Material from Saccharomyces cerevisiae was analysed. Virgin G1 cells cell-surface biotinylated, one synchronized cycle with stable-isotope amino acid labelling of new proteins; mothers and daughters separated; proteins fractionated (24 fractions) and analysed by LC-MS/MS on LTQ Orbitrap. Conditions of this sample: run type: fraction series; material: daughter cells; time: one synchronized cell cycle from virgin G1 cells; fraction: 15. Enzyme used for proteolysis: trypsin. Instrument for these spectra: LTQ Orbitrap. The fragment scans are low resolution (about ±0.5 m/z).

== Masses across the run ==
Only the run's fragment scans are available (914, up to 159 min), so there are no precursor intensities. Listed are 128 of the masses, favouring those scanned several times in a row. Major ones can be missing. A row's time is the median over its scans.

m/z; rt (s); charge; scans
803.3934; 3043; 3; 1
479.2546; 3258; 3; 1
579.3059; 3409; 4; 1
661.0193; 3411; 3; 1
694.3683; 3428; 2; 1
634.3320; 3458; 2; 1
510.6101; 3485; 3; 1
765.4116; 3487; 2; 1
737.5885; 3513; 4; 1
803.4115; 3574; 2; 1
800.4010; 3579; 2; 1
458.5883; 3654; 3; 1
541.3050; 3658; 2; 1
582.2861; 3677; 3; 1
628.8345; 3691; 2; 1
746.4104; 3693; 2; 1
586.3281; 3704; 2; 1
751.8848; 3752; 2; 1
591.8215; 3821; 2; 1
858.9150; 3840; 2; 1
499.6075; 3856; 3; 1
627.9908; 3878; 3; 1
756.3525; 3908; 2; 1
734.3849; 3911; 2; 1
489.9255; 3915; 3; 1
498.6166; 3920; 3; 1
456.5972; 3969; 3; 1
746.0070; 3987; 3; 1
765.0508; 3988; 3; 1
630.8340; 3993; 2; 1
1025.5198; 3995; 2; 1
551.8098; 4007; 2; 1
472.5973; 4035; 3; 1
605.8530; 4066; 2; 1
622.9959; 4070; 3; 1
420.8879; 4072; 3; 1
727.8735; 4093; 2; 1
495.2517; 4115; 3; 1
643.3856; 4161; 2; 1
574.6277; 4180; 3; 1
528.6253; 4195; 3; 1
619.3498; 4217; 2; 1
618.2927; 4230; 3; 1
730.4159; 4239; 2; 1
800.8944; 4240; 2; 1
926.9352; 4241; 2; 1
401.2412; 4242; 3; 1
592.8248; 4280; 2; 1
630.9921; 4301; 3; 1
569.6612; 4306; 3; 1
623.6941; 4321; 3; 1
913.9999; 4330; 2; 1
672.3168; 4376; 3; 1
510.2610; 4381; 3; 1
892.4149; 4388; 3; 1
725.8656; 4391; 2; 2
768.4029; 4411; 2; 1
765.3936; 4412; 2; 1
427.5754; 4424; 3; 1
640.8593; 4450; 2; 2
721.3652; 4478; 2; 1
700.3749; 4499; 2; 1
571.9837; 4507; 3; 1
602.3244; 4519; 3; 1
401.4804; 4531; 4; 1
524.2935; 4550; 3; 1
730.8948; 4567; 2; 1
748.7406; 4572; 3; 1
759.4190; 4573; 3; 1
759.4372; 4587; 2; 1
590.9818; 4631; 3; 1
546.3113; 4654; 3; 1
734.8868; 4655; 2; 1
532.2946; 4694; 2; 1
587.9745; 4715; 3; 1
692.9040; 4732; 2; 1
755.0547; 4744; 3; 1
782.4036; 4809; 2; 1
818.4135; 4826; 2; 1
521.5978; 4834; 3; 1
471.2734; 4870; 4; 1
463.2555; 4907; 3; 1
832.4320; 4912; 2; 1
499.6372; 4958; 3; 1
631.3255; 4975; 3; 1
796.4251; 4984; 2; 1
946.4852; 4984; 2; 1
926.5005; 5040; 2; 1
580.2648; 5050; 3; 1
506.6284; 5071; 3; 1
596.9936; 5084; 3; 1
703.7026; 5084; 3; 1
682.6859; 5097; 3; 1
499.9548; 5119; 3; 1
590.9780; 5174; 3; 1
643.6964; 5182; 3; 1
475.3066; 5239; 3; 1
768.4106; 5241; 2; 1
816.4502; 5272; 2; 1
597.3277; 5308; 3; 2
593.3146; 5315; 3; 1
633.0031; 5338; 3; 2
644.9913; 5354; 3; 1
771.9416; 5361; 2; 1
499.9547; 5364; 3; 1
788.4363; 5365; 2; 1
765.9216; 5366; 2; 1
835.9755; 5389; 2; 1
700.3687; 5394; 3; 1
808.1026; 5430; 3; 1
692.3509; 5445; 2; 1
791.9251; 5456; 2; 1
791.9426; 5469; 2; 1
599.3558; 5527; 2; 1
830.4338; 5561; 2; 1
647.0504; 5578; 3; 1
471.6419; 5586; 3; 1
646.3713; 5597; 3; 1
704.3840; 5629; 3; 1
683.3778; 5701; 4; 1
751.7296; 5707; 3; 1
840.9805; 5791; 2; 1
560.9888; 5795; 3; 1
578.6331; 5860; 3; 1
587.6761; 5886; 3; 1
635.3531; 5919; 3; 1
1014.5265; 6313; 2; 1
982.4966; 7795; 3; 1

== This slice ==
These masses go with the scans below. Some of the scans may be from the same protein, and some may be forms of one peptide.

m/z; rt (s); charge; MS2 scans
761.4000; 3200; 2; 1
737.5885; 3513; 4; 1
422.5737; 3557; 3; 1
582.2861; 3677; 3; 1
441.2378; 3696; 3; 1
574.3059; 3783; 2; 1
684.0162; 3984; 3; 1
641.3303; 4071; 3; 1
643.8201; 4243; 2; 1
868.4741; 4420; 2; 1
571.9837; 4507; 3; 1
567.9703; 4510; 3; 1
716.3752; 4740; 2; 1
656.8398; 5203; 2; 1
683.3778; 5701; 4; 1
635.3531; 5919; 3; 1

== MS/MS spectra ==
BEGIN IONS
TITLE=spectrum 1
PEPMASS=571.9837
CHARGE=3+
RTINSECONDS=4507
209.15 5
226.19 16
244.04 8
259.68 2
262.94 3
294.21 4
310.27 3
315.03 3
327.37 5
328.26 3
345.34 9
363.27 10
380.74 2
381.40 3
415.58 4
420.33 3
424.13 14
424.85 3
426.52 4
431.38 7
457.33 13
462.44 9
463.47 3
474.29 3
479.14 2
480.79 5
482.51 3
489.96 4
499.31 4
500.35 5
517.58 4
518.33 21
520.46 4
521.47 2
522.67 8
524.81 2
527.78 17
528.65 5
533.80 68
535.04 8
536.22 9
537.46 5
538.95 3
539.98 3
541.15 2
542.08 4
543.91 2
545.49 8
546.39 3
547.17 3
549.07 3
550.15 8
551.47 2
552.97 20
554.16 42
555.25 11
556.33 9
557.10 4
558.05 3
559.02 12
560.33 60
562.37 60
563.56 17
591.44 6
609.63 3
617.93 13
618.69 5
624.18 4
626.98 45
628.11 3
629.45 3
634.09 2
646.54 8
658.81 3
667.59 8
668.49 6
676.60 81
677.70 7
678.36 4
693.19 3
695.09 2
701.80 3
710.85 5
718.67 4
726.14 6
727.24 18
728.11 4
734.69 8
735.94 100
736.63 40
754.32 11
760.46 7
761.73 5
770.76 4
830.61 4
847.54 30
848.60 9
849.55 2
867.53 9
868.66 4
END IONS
Fragment assignments: 676.60 is y11²⁺, 533.80 is y13³⁺, 562.37 is y9²⁺, 626.98 is y10²⁺, 847.54 is y7, 518.33 is y4, 424.13 is y7²⁺, 617.93 is y10-H2O²⁺, 754.32 is b6, 363.27 is b3, 462.44 is b4, 345.34 is b3-H2O, 848.60 is y7+i, 867.53 is b7, 667.59 is y11-H2O²⁺, 760.46 is y6, 431.38 is y3, 591.44 is b5, 294.21 is y2, 868.66 is b7+i, 463.47 is b4+i
Best candidate: DK[Label:13C(6)]LVEYISNQSHLR[Label:13C(6)]
Certainty: 0.99
From: Carboxypeptidase S (CPS1, P27614)

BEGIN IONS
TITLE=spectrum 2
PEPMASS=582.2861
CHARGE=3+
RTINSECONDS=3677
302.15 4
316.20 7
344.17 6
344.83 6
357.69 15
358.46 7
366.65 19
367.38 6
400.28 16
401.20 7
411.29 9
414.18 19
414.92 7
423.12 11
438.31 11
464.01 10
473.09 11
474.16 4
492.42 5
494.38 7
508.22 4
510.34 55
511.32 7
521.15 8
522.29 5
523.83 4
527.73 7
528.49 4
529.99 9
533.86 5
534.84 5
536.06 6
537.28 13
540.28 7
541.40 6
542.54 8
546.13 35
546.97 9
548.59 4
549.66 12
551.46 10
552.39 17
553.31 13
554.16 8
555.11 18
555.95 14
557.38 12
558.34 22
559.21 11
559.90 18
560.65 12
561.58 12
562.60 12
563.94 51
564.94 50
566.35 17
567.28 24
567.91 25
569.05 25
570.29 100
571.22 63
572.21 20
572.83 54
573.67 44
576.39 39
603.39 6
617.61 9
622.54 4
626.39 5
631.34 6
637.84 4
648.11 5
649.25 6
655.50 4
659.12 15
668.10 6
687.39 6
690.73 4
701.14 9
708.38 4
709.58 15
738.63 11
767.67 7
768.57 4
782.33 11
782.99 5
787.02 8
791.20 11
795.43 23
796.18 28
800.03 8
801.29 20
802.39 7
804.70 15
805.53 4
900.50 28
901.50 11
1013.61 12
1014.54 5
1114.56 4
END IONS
Fragment assignments: 576.39 is p-H2O³⁺, 900.50 is y7, 801.29 is y6, 366.65 is b6²⁺, 709.58 is b12-H2O²⁺, 804.70 is y13²⁺, 1013.61 is y8, 473.09 is b8²⁺, 901.50 is y7+i, 423.12 is b7²⁺, 411.29 is y3, 529.99 is b9²⁺, 800.03 is b13²⁺, 494.38 is b4, 540.28 is y4, 802.39 is y6+i, 687.39 is y5, 631.34 is b5, 1014.54 is y8+i, 626.39 is y10²⁺, 1114.56 is y9
Best candidate: HNNQHTIVNFETYK
Certainty: 0.99
From: Y' element ATP-dependent helicase protein 1 copy 6 (YRF1-6, P53819) (or a close relative)

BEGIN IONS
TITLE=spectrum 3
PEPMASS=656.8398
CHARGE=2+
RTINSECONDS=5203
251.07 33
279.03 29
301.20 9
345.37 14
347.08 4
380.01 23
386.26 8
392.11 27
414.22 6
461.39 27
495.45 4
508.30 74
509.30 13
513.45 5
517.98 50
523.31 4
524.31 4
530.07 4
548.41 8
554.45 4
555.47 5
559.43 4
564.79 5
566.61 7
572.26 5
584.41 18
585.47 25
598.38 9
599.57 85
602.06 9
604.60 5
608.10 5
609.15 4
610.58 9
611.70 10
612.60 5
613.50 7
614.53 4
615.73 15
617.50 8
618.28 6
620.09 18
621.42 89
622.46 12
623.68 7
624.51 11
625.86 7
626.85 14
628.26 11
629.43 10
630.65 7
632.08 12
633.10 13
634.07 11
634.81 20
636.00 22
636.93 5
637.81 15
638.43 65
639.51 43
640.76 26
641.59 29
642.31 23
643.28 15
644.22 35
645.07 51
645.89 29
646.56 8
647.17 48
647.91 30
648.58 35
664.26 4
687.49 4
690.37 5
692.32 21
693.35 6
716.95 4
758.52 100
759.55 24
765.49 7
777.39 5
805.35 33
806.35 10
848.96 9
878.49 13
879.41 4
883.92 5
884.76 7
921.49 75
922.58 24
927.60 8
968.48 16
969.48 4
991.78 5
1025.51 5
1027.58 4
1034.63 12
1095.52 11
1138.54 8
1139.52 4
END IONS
Fragment assignments: 758.52 is y6, 621.42 is y5, 599.57 is y9²⁺, 921.49 is y7, 508.30 is y4, 517.98 is y8²⁺, 251.07 is a2, 805.35 is b6, 647.91 is p-H2O²⁺, 279.03 is b2, 461.39 is y7²⁺, 392.11 is b3, 922.58 is y7+i, 759.55 is y6+i, 380.01 is y6²⁺, 692.32 is b5, 968.48 is b7, 345.37 is y3, 509.30 is y4+i, 622.46 is y5+i, 1034.63 is y8, 806.35 is b6+i, 1138.54 is b9, 693.35 is b5+i, 1025.51 is b8, 777.39 is a6, 969.48 is b7+i, 664.26 is a5, 1139.52 is b9+i
Best candidate: DYLYHIYGLR
Certainty: 0.99
From: Large ribosomal subunit protein uL23m (MRP20, P32387)

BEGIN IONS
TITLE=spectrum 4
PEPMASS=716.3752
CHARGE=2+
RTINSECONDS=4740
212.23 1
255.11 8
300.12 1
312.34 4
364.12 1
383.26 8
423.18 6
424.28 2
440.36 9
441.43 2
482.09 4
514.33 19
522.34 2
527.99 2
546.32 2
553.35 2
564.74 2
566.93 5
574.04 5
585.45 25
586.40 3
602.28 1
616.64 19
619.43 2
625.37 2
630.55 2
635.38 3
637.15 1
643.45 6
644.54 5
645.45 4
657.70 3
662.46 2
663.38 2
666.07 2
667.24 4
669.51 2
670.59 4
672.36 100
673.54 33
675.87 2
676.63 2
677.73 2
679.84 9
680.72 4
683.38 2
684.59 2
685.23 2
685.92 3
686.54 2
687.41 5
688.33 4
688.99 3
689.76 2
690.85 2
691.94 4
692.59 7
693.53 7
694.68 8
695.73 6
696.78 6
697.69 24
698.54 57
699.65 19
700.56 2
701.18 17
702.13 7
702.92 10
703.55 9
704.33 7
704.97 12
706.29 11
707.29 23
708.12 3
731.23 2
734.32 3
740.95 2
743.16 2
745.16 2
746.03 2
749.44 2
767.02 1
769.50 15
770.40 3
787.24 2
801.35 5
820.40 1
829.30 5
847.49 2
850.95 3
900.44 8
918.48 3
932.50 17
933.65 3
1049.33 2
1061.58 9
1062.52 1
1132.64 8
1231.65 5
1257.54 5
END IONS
Fragment assignments: 698.54 is y6, 585.45 is y5, 707.29 is p-H2O²⁺, 514.33 is y4, 616.64 is y11²⁺, 699.65 is y6+i, 932.50 is y8, 769.50 is y7, 1061.58 is y9, 1132.64 is y10, 900.44 is b9-H2O, 383.26 is y3, 566.93 is y10²⁺, 1231.65 is y11, 312.34 is y2, 734.32 is b7, 933.65 is y8+i, 918.48 is b9, 770.40 is y7+i, 635.38 is a6, 586.40 is y5+i, 666.07 is y12²⁺, 663.38 is b6, 847.49 is b8, 1062.52 is y9+i
Best candidate: TVVAEYAIAMAHR
Certainty: 0.99
From: Antiviral helicase SKI2 (SKI2, P35207)

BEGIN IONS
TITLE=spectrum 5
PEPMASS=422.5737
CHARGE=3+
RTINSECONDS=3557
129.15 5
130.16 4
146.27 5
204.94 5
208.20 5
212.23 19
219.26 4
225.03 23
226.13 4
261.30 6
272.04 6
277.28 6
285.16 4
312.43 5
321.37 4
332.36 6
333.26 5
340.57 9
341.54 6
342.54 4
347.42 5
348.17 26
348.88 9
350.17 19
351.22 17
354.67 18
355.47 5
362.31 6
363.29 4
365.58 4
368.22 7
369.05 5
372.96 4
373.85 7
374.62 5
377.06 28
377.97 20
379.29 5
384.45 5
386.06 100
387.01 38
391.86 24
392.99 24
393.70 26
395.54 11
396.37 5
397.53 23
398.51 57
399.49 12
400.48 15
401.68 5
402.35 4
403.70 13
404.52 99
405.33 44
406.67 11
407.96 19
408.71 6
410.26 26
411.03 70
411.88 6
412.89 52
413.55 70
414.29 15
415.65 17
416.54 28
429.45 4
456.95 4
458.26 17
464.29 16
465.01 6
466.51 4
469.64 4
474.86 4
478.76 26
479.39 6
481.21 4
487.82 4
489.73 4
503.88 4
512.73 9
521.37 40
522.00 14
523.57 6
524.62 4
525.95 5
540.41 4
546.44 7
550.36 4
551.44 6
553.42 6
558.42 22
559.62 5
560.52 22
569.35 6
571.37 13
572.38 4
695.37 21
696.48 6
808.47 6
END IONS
Fragment assignments: no ion series assigned
Best candidate: not identified

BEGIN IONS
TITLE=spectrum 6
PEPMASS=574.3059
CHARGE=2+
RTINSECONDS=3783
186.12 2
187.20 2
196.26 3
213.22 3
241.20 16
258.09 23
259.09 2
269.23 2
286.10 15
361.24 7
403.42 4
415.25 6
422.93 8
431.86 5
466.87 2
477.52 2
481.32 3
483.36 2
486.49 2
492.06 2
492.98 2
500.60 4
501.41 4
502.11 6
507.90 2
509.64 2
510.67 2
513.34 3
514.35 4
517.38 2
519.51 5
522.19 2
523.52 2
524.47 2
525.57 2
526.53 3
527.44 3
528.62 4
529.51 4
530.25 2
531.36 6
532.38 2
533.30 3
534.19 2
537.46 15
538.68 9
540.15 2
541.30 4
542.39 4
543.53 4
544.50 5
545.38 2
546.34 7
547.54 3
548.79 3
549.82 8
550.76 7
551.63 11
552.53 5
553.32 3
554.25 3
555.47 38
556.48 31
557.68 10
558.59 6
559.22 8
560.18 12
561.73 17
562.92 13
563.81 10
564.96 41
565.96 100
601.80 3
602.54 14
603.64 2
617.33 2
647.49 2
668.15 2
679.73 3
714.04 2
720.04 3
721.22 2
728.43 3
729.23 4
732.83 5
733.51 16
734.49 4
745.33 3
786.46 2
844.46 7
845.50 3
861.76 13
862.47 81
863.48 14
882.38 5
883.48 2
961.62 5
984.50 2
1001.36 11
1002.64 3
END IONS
Fragment assignments: 862.47 is y7, 564.96 is p-H2O²⁺, 258.09 is a2, 733.51 is y6, 286.10 is b2, 863.48 is y7+i, 602.54 is y5, 844.46 is y7-H2O, 546.34 is b4, 415.25 is b3, 531.36 is y4, 961.62 is y8, 882.38 is b7, 403.42 is y3, 734.49 is y6+i, 514.35 is y4-NH3, 728.43 is b6-NH3, 745.33 is b6, 532.38 is y4+i, 617.33 is b5, 883.48 is b7+i, 603.64 is y5+i
Best candidate: WVEMAQHLK[Label:13C(6)]
Certainty: 0.99
From: Leucine aminopeptidase 2 (LAP2, Q10740)

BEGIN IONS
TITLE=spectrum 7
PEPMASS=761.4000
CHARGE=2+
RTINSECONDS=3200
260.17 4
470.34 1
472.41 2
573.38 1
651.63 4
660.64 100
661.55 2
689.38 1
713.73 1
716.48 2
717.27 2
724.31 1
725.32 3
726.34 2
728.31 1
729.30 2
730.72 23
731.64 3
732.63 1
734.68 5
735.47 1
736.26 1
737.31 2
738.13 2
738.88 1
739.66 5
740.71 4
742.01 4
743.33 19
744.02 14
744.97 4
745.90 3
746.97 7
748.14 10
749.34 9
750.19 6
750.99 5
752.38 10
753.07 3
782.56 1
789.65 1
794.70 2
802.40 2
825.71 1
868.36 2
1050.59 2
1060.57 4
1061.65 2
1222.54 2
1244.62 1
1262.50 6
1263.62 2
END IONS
Fragment assignments: 660.64 is y13²⁺, 752.38 is p-H2O²⁺, 1262.50 is b13, 260.17 is y2, 1263.62 is b13+i, 472.41 is y4
Best candidate: TTPPASVHSATPDIK
Certainty: 0.99
From: Golgi to ER traffic protein 2 (GET2, P40056)

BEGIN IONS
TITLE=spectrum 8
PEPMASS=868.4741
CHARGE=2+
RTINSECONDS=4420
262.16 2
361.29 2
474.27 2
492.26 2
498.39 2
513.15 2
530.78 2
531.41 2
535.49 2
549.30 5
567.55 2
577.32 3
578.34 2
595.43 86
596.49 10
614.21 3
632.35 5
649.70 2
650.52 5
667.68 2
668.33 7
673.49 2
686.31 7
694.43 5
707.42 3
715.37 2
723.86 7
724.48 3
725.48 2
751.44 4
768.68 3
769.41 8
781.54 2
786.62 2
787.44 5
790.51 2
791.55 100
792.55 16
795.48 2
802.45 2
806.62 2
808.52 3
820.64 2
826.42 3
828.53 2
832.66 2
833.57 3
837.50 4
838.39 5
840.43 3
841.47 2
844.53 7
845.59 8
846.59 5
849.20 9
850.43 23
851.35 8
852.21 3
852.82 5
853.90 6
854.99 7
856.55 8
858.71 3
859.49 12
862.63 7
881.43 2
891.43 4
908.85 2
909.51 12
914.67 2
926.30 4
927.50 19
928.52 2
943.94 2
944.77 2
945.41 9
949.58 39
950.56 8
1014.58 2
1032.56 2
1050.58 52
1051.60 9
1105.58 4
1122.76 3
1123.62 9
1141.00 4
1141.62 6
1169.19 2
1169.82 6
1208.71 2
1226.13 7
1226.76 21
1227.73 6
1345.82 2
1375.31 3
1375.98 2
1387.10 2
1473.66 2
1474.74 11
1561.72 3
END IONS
Fragment assignments: no ion series assigned
Best candidate: unassigned

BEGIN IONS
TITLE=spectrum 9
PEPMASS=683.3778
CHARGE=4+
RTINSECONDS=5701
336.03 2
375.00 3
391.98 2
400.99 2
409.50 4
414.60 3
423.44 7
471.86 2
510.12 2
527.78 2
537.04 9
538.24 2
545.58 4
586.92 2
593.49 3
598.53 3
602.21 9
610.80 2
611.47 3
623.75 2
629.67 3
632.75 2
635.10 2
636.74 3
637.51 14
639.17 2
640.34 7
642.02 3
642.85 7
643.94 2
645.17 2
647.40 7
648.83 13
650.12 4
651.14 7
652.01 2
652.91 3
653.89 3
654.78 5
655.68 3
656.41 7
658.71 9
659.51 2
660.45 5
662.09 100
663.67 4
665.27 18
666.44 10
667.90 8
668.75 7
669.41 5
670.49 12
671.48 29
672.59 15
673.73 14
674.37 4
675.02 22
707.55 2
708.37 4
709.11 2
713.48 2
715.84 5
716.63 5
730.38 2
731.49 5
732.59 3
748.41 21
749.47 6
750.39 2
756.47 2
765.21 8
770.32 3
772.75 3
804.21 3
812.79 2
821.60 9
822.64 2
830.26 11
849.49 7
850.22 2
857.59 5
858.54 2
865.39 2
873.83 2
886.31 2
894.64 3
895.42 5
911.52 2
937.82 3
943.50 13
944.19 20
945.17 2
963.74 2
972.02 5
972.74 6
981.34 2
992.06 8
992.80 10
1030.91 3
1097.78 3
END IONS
Fragment assignments: 662.09 is y18³⁺, 671.48 is y6, 748.41 is b7, 672.59 is y6+i, 943.50 is y17²⁺, 830.26 is b15²⁺, 537.04 is y10²⁺, 602.21 is b11²⁺, 658.71 is b12²⁺, 765.21 is y14²⁺, 749.47 is b7+i, 857.59 is y8, 858.54 is y8+i
Best candidate: ANHSKPIPPFLLDLDSQSVPDALKK
Certainty: 0.99
From: General transcriptional corepressor TUP1 (TUP1, P16649)

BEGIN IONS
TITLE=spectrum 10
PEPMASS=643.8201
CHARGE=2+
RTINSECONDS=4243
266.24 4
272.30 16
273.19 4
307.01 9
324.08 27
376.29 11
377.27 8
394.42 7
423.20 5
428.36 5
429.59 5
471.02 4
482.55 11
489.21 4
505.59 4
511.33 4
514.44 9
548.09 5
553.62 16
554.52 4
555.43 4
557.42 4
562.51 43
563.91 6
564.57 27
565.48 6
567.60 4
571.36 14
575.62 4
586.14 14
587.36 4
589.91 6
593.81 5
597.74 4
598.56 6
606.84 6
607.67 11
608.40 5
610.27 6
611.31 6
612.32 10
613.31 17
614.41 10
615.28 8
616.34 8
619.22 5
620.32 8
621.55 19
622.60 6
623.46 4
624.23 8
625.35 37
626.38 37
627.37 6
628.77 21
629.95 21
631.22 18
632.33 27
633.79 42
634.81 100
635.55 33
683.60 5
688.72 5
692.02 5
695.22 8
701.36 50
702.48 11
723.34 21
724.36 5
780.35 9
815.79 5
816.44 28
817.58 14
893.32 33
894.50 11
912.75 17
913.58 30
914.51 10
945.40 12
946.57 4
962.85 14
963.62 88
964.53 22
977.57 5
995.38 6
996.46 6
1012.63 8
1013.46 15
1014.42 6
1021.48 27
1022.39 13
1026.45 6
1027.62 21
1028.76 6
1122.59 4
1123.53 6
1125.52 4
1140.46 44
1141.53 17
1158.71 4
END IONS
Fragment assignments: 634.81 is p-H2O²⁺, 963.62 is y8, 701.36 is y6, 562.51 is y9²⁺, 893.32 is b7, 816.44 is y7, 324.08 is b2, 1021.48 is b8, 564.57 is y5, 964.53 is y8+i, 723.34 is b5, 817.58 is y7+i, 586.14 is b4, 1022.39 is b8+i, 376.29 is y3-H2O, 894.50 is b7+i, 482.55 is y8²⁺, 702.48 is y6+i, 780.35 is b6, 394.42 is y3, 1123.53 is y9, 565.48 is y5+i, 724.36 is b5+i, 266.24 is y2
Best candidate: YC[Carbamidomethyl]FDHGIQLK[Label:13C(6)]
Certainty: 0.99
From: Uncharacterized protein YMR178W (YMR178W, Q03219)

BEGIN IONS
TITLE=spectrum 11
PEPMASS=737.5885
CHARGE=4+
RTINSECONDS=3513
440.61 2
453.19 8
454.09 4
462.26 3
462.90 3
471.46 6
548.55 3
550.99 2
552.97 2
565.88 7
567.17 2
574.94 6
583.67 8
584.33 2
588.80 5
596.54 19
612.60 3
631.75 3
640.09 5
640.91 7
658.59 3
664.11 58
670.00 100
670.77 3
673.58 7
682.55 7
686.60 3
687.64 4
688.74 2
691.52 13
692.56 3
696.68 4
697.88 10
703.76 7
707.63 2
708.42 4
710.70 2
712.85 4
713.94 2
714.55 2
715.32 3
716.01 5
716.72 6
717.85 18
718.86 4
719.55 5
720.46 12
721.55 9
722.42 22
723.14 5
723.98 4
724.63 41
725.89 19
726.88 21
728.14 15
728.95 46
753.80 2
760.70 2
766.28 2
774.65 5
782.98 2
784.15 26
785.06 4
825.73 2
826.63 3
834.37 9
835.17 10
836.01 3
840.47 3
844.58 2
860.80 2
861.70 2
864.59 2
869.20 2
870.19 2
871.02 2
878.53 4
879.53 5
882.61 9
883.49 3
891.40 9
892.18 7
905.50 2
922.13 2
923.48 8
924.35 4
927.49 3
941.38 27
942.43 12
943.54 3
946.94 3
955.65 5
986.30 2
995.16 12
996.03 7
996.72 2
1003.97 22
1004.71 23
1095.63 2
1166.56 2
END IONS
Fragment assignments: 670.00 is y20³⁺, 941.38 is b9, 784.15 is y15²⁺, 1003.97 is y20²⁺, 722.42 is b7-NH3, 596.54 is y11²⁺, 725.89 is b15-H2O²⁺, 691.52 is b14²⁺, 942.43 is b9+i, 995.16 is y20-H2O²⁺, 891.40 is y17²⁺, 882.61 is y17-H2O²⁺, 834.37 is y16²⁺, 923.48 is b9-H2O, 567.17 is b5, 1166.56 is b12, 1095.63 is b11
Best candidate: SPNMHTATTPGANTSSNSPPLHMSSDSSK[Label:13C(6)]
Certainty: 0.99
From: Heme-responsive zinc finger transcription factor HAP1 (HAP1, P0CE41)

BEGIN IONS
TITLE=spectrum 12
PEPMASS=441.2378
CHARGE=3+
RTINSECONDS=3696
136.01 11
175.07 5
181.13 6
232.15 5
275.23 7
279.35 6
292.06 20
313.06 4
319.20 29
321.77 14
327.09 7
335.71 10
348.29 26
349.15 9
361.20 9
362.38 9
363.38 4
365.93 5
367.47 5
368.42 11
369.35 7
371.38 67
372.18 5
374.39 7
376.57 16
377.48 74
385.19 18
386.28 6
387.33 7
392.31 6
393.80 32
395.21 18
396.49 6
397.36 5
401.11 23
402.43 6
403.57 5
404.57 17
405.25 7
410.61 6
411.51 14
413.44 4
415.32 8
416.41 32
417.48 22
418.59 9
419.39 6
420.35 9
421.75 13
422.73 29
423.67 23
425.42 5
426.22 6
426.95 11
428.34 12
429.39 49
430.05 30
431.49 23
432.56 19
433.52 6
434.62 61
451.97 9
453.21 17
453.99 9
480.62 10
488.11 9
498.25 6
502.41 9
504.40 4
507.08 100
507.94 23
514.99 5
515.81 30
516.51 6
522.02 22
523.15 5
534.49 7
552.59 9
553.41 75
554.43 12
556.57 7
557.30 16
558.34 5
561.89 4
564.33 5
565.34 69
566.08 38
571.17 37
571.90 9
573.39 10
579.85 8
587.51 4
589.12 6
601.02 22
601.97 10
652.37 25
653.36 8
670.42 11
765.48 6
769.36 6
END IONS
Fragment assignments: 553.41 is y5, 571.17 is b10²⁺, 515.81 is y9²⁺, 652.37 is y6, 292.06 is b2, 385.19 is b6²⁺, 557.30 is b4, 554.43 is y5+i, 670.42 is b5, 136.01 is imm(Y), 335.71 is b5²⁺, 420.35 is b3 or y4-H2O, 451.97 is y8²⁺, 579.85 is y10²⁺, 653.36 is y6+i, 181.13 is y1, 769.36 is b6, 765.48 is y7, 558.34 is b4+i
Best candidate: YQQHIVDLSGR[Label:13C(6)]
Certainty: 0.98
From: Ribosome assembly protein 1 (RIA1, P53893)

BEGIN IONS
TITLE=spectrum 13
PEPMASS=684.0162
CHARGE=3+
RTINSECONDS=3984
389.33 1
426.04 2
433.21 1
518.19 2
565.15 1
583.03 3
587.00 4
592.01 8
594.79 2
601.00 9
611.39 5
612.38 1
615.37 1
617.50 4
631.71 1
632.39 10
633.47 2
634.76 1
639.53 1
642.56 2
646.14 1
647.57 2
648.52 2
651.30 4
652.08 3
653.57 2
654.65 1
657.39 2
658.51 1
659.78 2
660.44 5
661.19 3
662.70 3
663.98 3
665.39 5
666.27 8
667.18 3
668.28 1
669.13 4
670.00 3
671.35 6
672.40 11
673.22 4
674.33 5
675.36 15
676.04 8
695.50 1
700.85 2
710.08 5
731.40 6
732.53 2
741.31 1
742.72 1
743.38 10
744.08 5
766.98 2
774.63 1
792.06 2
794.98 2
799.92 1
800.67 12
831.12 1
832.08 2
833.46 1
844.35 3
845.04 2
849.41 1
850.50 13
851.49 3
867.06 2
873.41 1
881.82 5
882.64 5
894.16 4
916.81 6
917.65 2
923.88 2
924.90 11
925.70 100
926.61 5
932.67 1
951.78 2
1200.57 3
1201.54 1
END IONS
Fragment assignments: 925.70 is y17²⁺, 850.50 is y8, 800.67 is y15²⁺, 743.38 is y14²⁺, 601.00 is b11²⁺, 731.40 is b7-H2O, 651.30 is y12²⁺, 851.49 is y8+i, 1200.57 is b11, 657.39 is b12²⁺, 732.53 is b7-H2O+i, 1201.54 is b11+i
Best candidate: SISYNPSQHSVLVNEANGK[Label:13C(6)]
Certainty: 0.99
From: Coatomer subunit alpha (COP1, P53622)

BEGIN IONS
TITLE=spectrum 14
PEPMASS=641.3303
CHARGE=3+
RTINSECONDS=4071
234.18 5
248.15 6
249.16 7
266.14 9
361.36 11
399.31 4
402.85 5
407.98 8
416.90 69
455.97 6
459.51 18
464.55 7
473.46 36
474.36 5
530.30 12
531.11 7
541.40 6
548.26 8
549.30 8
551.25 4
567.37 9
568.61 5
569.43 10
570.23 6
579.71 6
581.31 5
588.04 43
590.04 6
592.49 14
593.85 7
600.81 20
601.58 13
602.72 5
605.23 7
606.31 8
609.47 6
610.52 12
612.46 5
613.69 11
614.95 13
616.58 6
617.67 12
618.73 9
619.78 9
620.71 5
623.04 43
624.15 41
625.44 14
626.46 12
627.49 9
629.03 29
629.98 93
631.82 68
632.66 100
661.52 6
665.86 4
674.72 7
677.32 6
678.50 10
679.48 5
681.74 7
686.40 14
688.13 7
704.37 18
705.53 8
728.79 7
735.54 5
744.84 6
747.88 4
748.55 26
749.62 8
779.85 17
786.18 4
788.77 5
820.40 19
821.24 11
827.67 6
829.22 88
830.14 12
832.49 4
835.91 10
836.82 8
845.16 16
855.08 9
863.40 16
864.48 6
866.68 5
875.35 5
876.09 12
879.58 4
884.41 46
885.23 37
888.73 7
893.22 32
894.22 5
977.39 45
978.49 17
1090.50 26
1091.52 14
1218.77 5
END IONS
Fragment assignments: 829.22 is y15²⁺, 416.90 is b7²⁺, 977.39 is y9, 588.04 is b10²⁺, 473.46 is b8²⁺, 893.22 is y16²⁺, 748.55 is y7, 1090.50 is y10, 600.81 is y11-H2O²⁺, 704.37 is b6, 978.49 is y9+i, 863.40 is y8, 845.16 is b15²⁺, 686.40 is b6-H2O, 1091.52 is y10+i, 530.30 is b9²⁺ or y5-H2O, 678.50 is y12²⁺, 835.91 is b15-H2O²⁺, 266.14 is b2, 567.37 is b5, 549.30 is b5-H2O, 749.62 is y7+i, 705.53 is b6+i, 548.26 is y5, 728.79 is y13²⁺, 744.84 is b13²⁺, 864.48 is y8+i, 248.15 is b2-H2O, 661.52 is y6, 1218.77 is y11, 234.18 is y2, 832.49 is b7
Best candidate: HQSITHQINDSINSISK
Certainty: 0.99
From: Protein ECM30 (ECM30, Q06673)

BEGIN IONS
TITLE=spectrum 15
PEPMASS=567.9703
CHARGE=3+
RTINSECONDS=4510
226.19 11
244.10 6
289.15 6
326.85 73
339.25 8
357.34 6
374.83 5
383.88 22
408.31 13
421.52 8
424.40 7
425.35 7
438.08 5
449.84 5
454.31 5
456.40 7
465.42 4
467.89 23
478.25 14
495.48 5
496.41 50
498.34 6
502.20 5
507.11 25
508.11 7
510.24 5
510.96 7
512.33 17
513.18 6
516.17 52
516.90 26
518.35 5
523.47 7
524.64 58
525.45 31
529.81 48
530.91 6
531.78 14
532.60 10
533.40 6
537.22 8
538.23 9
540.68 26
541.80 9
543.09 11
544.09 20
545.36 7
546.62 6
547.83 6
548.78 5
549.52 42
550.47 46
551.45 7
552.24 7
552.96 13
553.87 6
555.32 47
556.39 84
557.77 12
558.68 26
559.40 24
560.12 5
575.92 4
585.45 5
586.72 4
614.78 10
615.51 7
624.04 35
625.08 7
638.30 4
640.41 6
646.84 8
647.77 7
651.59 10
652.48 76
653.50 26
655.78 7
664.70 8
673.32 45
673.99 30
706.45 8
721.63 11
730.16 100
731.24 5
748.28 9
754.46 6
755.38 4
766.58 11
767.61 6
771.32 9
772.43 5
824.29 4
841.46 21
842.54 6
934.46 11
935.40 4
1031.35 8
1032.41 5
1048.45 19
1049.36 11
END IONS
Fragment assignments: 730.16 is y12²⁺, 529.81 is y13³⁺, 673.32 is y11²⁺, 624.04 is y10²⁺, 559.40 is y9²⁺, 841.46 is y7, 512.33 is y4, 531.78 is b9²⁺, 478.25 is y8²⁺, 408.31 is y3-NH3, 226.19 is b2-H2O, 748.28 is b6, 421.52 is y7²⁺, 339.25 is b3-H2O, 425.35 is y3, 456.40 is b4, 754.46 is y6, 842.54 is y7+i, 244.10 is b2, 640.41 is y5, 513.18 is y4+i, 357.34 is b3, 585.45 is b5
Best candidate: DKLVEYISNQSHLR
Certainty: 0.99
From: Carboxypeptidase S (CPS1, P27614)

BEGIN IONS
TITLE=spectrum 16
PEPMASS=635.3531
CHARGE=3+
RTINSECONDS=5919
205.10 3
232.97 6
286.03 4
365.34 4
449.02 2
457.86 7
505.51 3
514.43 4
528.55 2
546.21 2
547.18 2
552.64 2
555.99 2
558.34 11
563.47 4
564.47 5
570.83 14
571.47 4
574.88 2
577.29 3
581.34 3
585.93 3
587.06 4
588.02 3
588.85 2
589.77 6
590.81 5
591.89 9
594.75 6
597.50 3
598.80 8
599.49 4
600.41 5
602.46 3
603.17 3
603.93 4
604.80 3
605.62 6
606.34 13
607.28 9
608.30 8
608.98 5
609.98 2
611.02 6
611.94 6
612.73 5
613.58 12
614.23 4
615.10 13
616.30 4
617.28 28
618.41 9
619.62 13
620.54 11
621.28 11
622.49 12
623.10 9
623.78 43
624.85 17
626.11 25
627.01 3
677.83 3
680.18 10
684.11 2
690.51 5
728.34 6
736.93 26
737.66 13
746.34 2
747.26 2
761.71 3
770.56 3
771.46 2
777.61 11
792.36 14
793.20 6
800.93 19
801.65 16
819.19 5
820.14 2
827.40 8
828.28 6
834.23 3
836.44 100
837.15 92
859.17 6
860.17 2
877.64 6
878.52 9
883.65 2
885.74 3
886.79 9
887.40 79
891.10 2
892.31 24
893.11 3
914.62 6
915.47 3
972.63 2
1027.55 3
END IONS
Fragment assignments: 836.44 is y15²⁺, 887.40 is y16²⁺, 736.93 is y13²⁺, 800.93 is y14²⁺, 570.83 is y10²⁺, 606.34 is y11²⁺, 777.61 is y7, 558.34 is y15³⁺, 680.18 is y12²⁺, 591.89 is y16³⁺, 914.62 is y8, 690.51 is y6, 365.34 is y3, 915.47 is y8+i, 205.10 is a2, 1027.55 is y9, 546.21 is b5
Best candidate: MTAQNFAIIHSPIDVLK[Label:13C(6)]
Certainty: 0.99
From: Putative Xaa-Pro aminopeptidase FRA1 (FRA1, Q07825)

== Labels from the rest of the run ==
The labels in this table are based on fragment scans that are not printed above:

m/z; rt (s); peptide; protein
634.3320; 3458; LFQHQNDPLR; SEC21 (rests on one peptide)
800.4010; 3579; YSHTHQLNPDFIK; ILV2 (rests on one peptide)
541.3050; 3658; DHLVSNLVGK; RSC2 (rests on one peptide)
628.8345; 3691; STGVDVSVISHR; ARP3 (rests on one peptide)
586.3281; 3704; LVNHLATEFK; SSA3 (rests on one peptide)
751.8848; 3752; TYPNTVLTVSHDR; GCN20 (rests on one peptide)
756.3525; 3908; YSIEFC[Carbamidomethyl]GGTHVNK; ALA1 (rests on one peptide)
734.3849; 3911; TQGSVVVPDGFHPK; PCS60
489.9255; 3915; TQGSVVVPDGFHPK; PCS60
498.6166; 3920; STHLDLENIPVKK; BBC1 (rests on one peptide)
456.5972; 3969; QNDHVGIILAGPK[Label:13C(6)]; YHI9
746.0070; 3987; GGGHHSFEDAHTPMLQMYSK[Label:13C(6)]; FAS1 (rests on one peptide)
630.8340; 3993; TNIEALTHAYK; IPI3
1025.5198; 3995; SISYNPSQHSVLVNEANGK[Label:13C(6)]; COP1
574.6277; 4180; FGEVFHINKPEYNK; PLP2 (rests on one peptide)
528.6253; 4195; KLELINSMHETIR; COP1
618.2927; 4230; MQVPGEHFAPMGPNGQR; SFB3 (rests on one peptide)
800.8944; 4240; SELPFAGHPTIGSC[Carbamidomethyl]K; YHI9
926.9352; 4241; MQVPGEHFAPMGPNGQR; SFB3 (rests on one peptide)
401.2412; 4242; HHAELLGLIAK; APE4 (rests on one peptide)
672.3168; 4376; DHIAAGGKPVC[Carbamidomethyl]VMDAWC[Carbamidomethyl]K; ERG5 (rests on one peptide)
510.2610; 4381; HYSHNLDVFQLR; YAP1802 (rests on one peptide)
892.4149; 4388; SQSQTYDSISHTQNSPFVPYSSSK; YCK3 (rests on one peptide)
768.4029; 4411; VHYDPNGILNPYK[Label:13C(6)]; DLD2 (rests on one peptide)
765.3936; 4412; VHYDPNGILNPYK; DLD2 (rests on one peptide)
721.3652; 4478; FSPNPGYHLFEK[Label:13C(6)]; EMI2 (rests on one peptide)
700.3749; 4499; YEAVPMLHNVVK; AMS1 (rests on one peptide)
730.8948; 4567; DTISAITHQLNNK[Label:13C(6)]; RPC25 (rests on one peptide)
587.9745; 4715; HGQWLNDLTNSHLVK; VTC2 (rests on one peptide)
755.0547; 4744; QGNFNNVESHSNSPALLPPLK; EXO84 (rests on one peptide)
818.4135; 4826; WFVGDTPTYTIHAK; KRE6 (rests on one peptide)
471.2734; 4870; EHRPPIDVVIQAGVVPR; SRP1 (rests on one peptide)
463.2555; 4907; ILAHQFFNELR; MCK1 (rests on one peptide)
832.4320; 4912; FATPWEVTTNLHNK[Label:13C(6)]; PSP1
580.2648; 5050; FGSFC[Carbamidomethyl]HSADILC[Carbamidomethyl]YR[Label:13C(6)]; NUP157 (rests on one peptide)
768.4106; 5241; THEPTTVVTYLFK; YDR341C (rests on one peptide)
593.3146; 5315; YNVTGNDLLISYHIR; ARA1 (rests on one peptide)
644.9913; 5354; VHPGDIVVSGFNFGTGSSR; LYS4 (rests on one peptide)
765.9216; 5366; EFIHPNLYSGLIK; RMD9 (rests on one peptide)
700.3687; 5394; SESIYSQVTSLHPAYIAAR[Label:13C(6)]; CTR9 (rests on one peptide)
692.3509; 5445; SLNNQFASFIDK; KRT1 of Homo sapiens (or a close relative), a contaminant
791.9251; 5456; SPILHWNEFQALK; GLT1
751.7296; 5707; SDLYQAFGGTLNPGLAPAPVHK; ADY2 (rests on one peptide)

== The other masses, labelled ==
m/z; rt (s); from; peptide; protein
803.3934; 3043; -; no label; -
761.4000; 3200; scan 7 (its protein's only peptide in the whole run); TTPPASVHSATPDIK; GET2 (rests on one peptide)
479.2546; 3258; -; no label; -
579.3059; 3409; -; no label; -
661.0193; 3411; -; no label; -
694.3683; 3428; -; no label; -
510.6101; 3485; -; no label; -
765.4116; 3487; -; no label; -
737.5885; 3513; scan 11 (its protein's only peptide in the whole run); SPNMHTATTPGANTSSNSPPLHMSSDSSK[Label:13C(6)]; HAP1 (rests on one peptide)
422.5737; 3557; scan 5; no label; -
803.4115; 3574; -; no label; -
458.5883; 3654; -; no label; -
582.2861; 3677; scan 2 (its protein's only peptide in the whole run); HNNQHTIVNFETYK; YRF1-6 (or a close relative) (rests on one peptide)
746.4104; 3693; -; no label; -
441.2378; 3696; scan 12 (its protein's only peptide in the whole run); YQQHIVDLSGR[Label:13C(6)]; RIA1 (rests on one peptide)
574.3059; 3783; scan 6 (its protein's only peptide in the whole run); WVEMAQHLK[Label:13C(6)]; LAP2 (rests on one peptide)
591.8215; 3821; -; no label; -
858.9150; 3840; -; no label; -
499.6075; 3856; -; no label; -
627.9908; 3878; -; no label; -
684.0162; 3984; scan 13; SISYNPSQHSVLVNEANGK[Label:13C(6)]; COP1
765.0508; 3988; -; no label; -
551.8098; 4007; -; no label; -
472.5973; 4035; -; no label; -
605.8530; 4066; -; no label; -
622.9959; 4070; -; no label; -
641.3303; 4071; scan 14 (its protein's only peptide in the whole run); HQSITHQINDSINSISK; ECM30 (rests on one peptide)
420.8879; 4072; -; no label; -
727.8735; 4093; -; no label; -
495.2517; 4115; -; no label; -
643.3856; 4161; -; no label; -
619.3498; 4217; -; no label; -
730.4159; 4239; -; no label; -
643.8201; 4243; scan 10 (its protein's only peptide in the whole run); YC[Carbamidomethyl]FDHGIQLK[Label:13C(6)]; YMR178W (rests on one peptide)
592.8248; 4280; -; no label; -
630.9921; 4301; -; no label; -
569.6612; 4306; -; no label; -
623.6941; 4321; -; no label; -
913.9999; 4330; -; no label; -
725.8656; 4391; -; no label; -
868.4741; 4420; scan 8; no label; -
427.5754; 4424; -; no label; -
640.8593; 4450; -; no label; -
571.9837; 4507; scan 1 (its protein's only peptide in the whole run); DK[Label:13C(6)]LVEYISNQSHLR[Label:13C(6)]; CPS1 (rests on one peptide)
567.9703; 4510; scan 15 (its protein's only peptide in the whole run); DKLVEYISNQSHLR; CPS1 (rests on one peptide)
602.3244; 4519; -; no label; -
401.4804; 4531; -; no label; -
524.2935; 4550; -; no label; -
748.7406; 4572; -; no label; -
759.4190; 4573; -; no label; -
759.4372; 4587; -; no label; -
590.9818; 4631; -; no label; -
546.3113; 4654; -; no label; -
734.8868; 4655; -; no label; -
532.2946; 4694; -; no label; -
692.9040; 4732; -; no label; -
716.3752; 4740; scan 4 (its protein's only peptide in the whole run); TVVAEYAIAMAHR; SKI2 (rests on one peptide)
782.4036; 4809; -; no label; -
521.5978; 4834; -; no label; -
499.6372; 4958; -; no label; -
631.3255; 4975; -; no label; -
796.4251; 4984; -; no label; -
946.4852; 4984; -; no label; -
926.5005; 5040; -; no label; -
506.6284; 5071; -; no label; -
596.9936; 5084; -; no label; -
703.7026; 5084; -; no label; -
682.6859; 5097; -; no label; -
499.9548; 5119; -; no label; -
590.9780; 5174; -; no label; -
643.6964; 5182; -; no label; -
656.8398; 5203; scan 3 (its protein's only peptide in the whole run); DYLYHIYGLR; MRP20 (rests on one peptide)
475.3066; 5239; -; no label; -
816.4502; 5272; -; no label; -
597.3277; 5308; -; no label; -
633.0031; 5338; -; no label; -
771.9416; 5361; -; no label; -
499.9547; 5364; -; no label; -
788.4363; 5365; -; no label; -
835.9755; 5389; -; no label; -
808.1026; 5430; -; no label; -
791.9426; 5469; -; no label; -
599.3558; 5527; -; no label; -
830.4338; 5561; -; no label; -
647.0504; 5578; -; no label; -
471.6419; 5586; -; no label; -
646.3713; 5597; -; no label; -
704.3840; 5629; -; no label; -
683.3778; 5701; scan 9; ANHSKPIPPFLLDLDSQSVPDALKK; TUP1
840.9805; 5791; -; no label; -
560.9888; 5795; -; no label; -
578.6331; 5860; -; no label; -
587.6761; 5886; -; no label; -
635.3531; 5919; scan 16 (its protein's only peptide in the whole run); MTAQNFAIIHSPIDVLK[Label:13C(6)]; FRA1 (rests on one peptide)
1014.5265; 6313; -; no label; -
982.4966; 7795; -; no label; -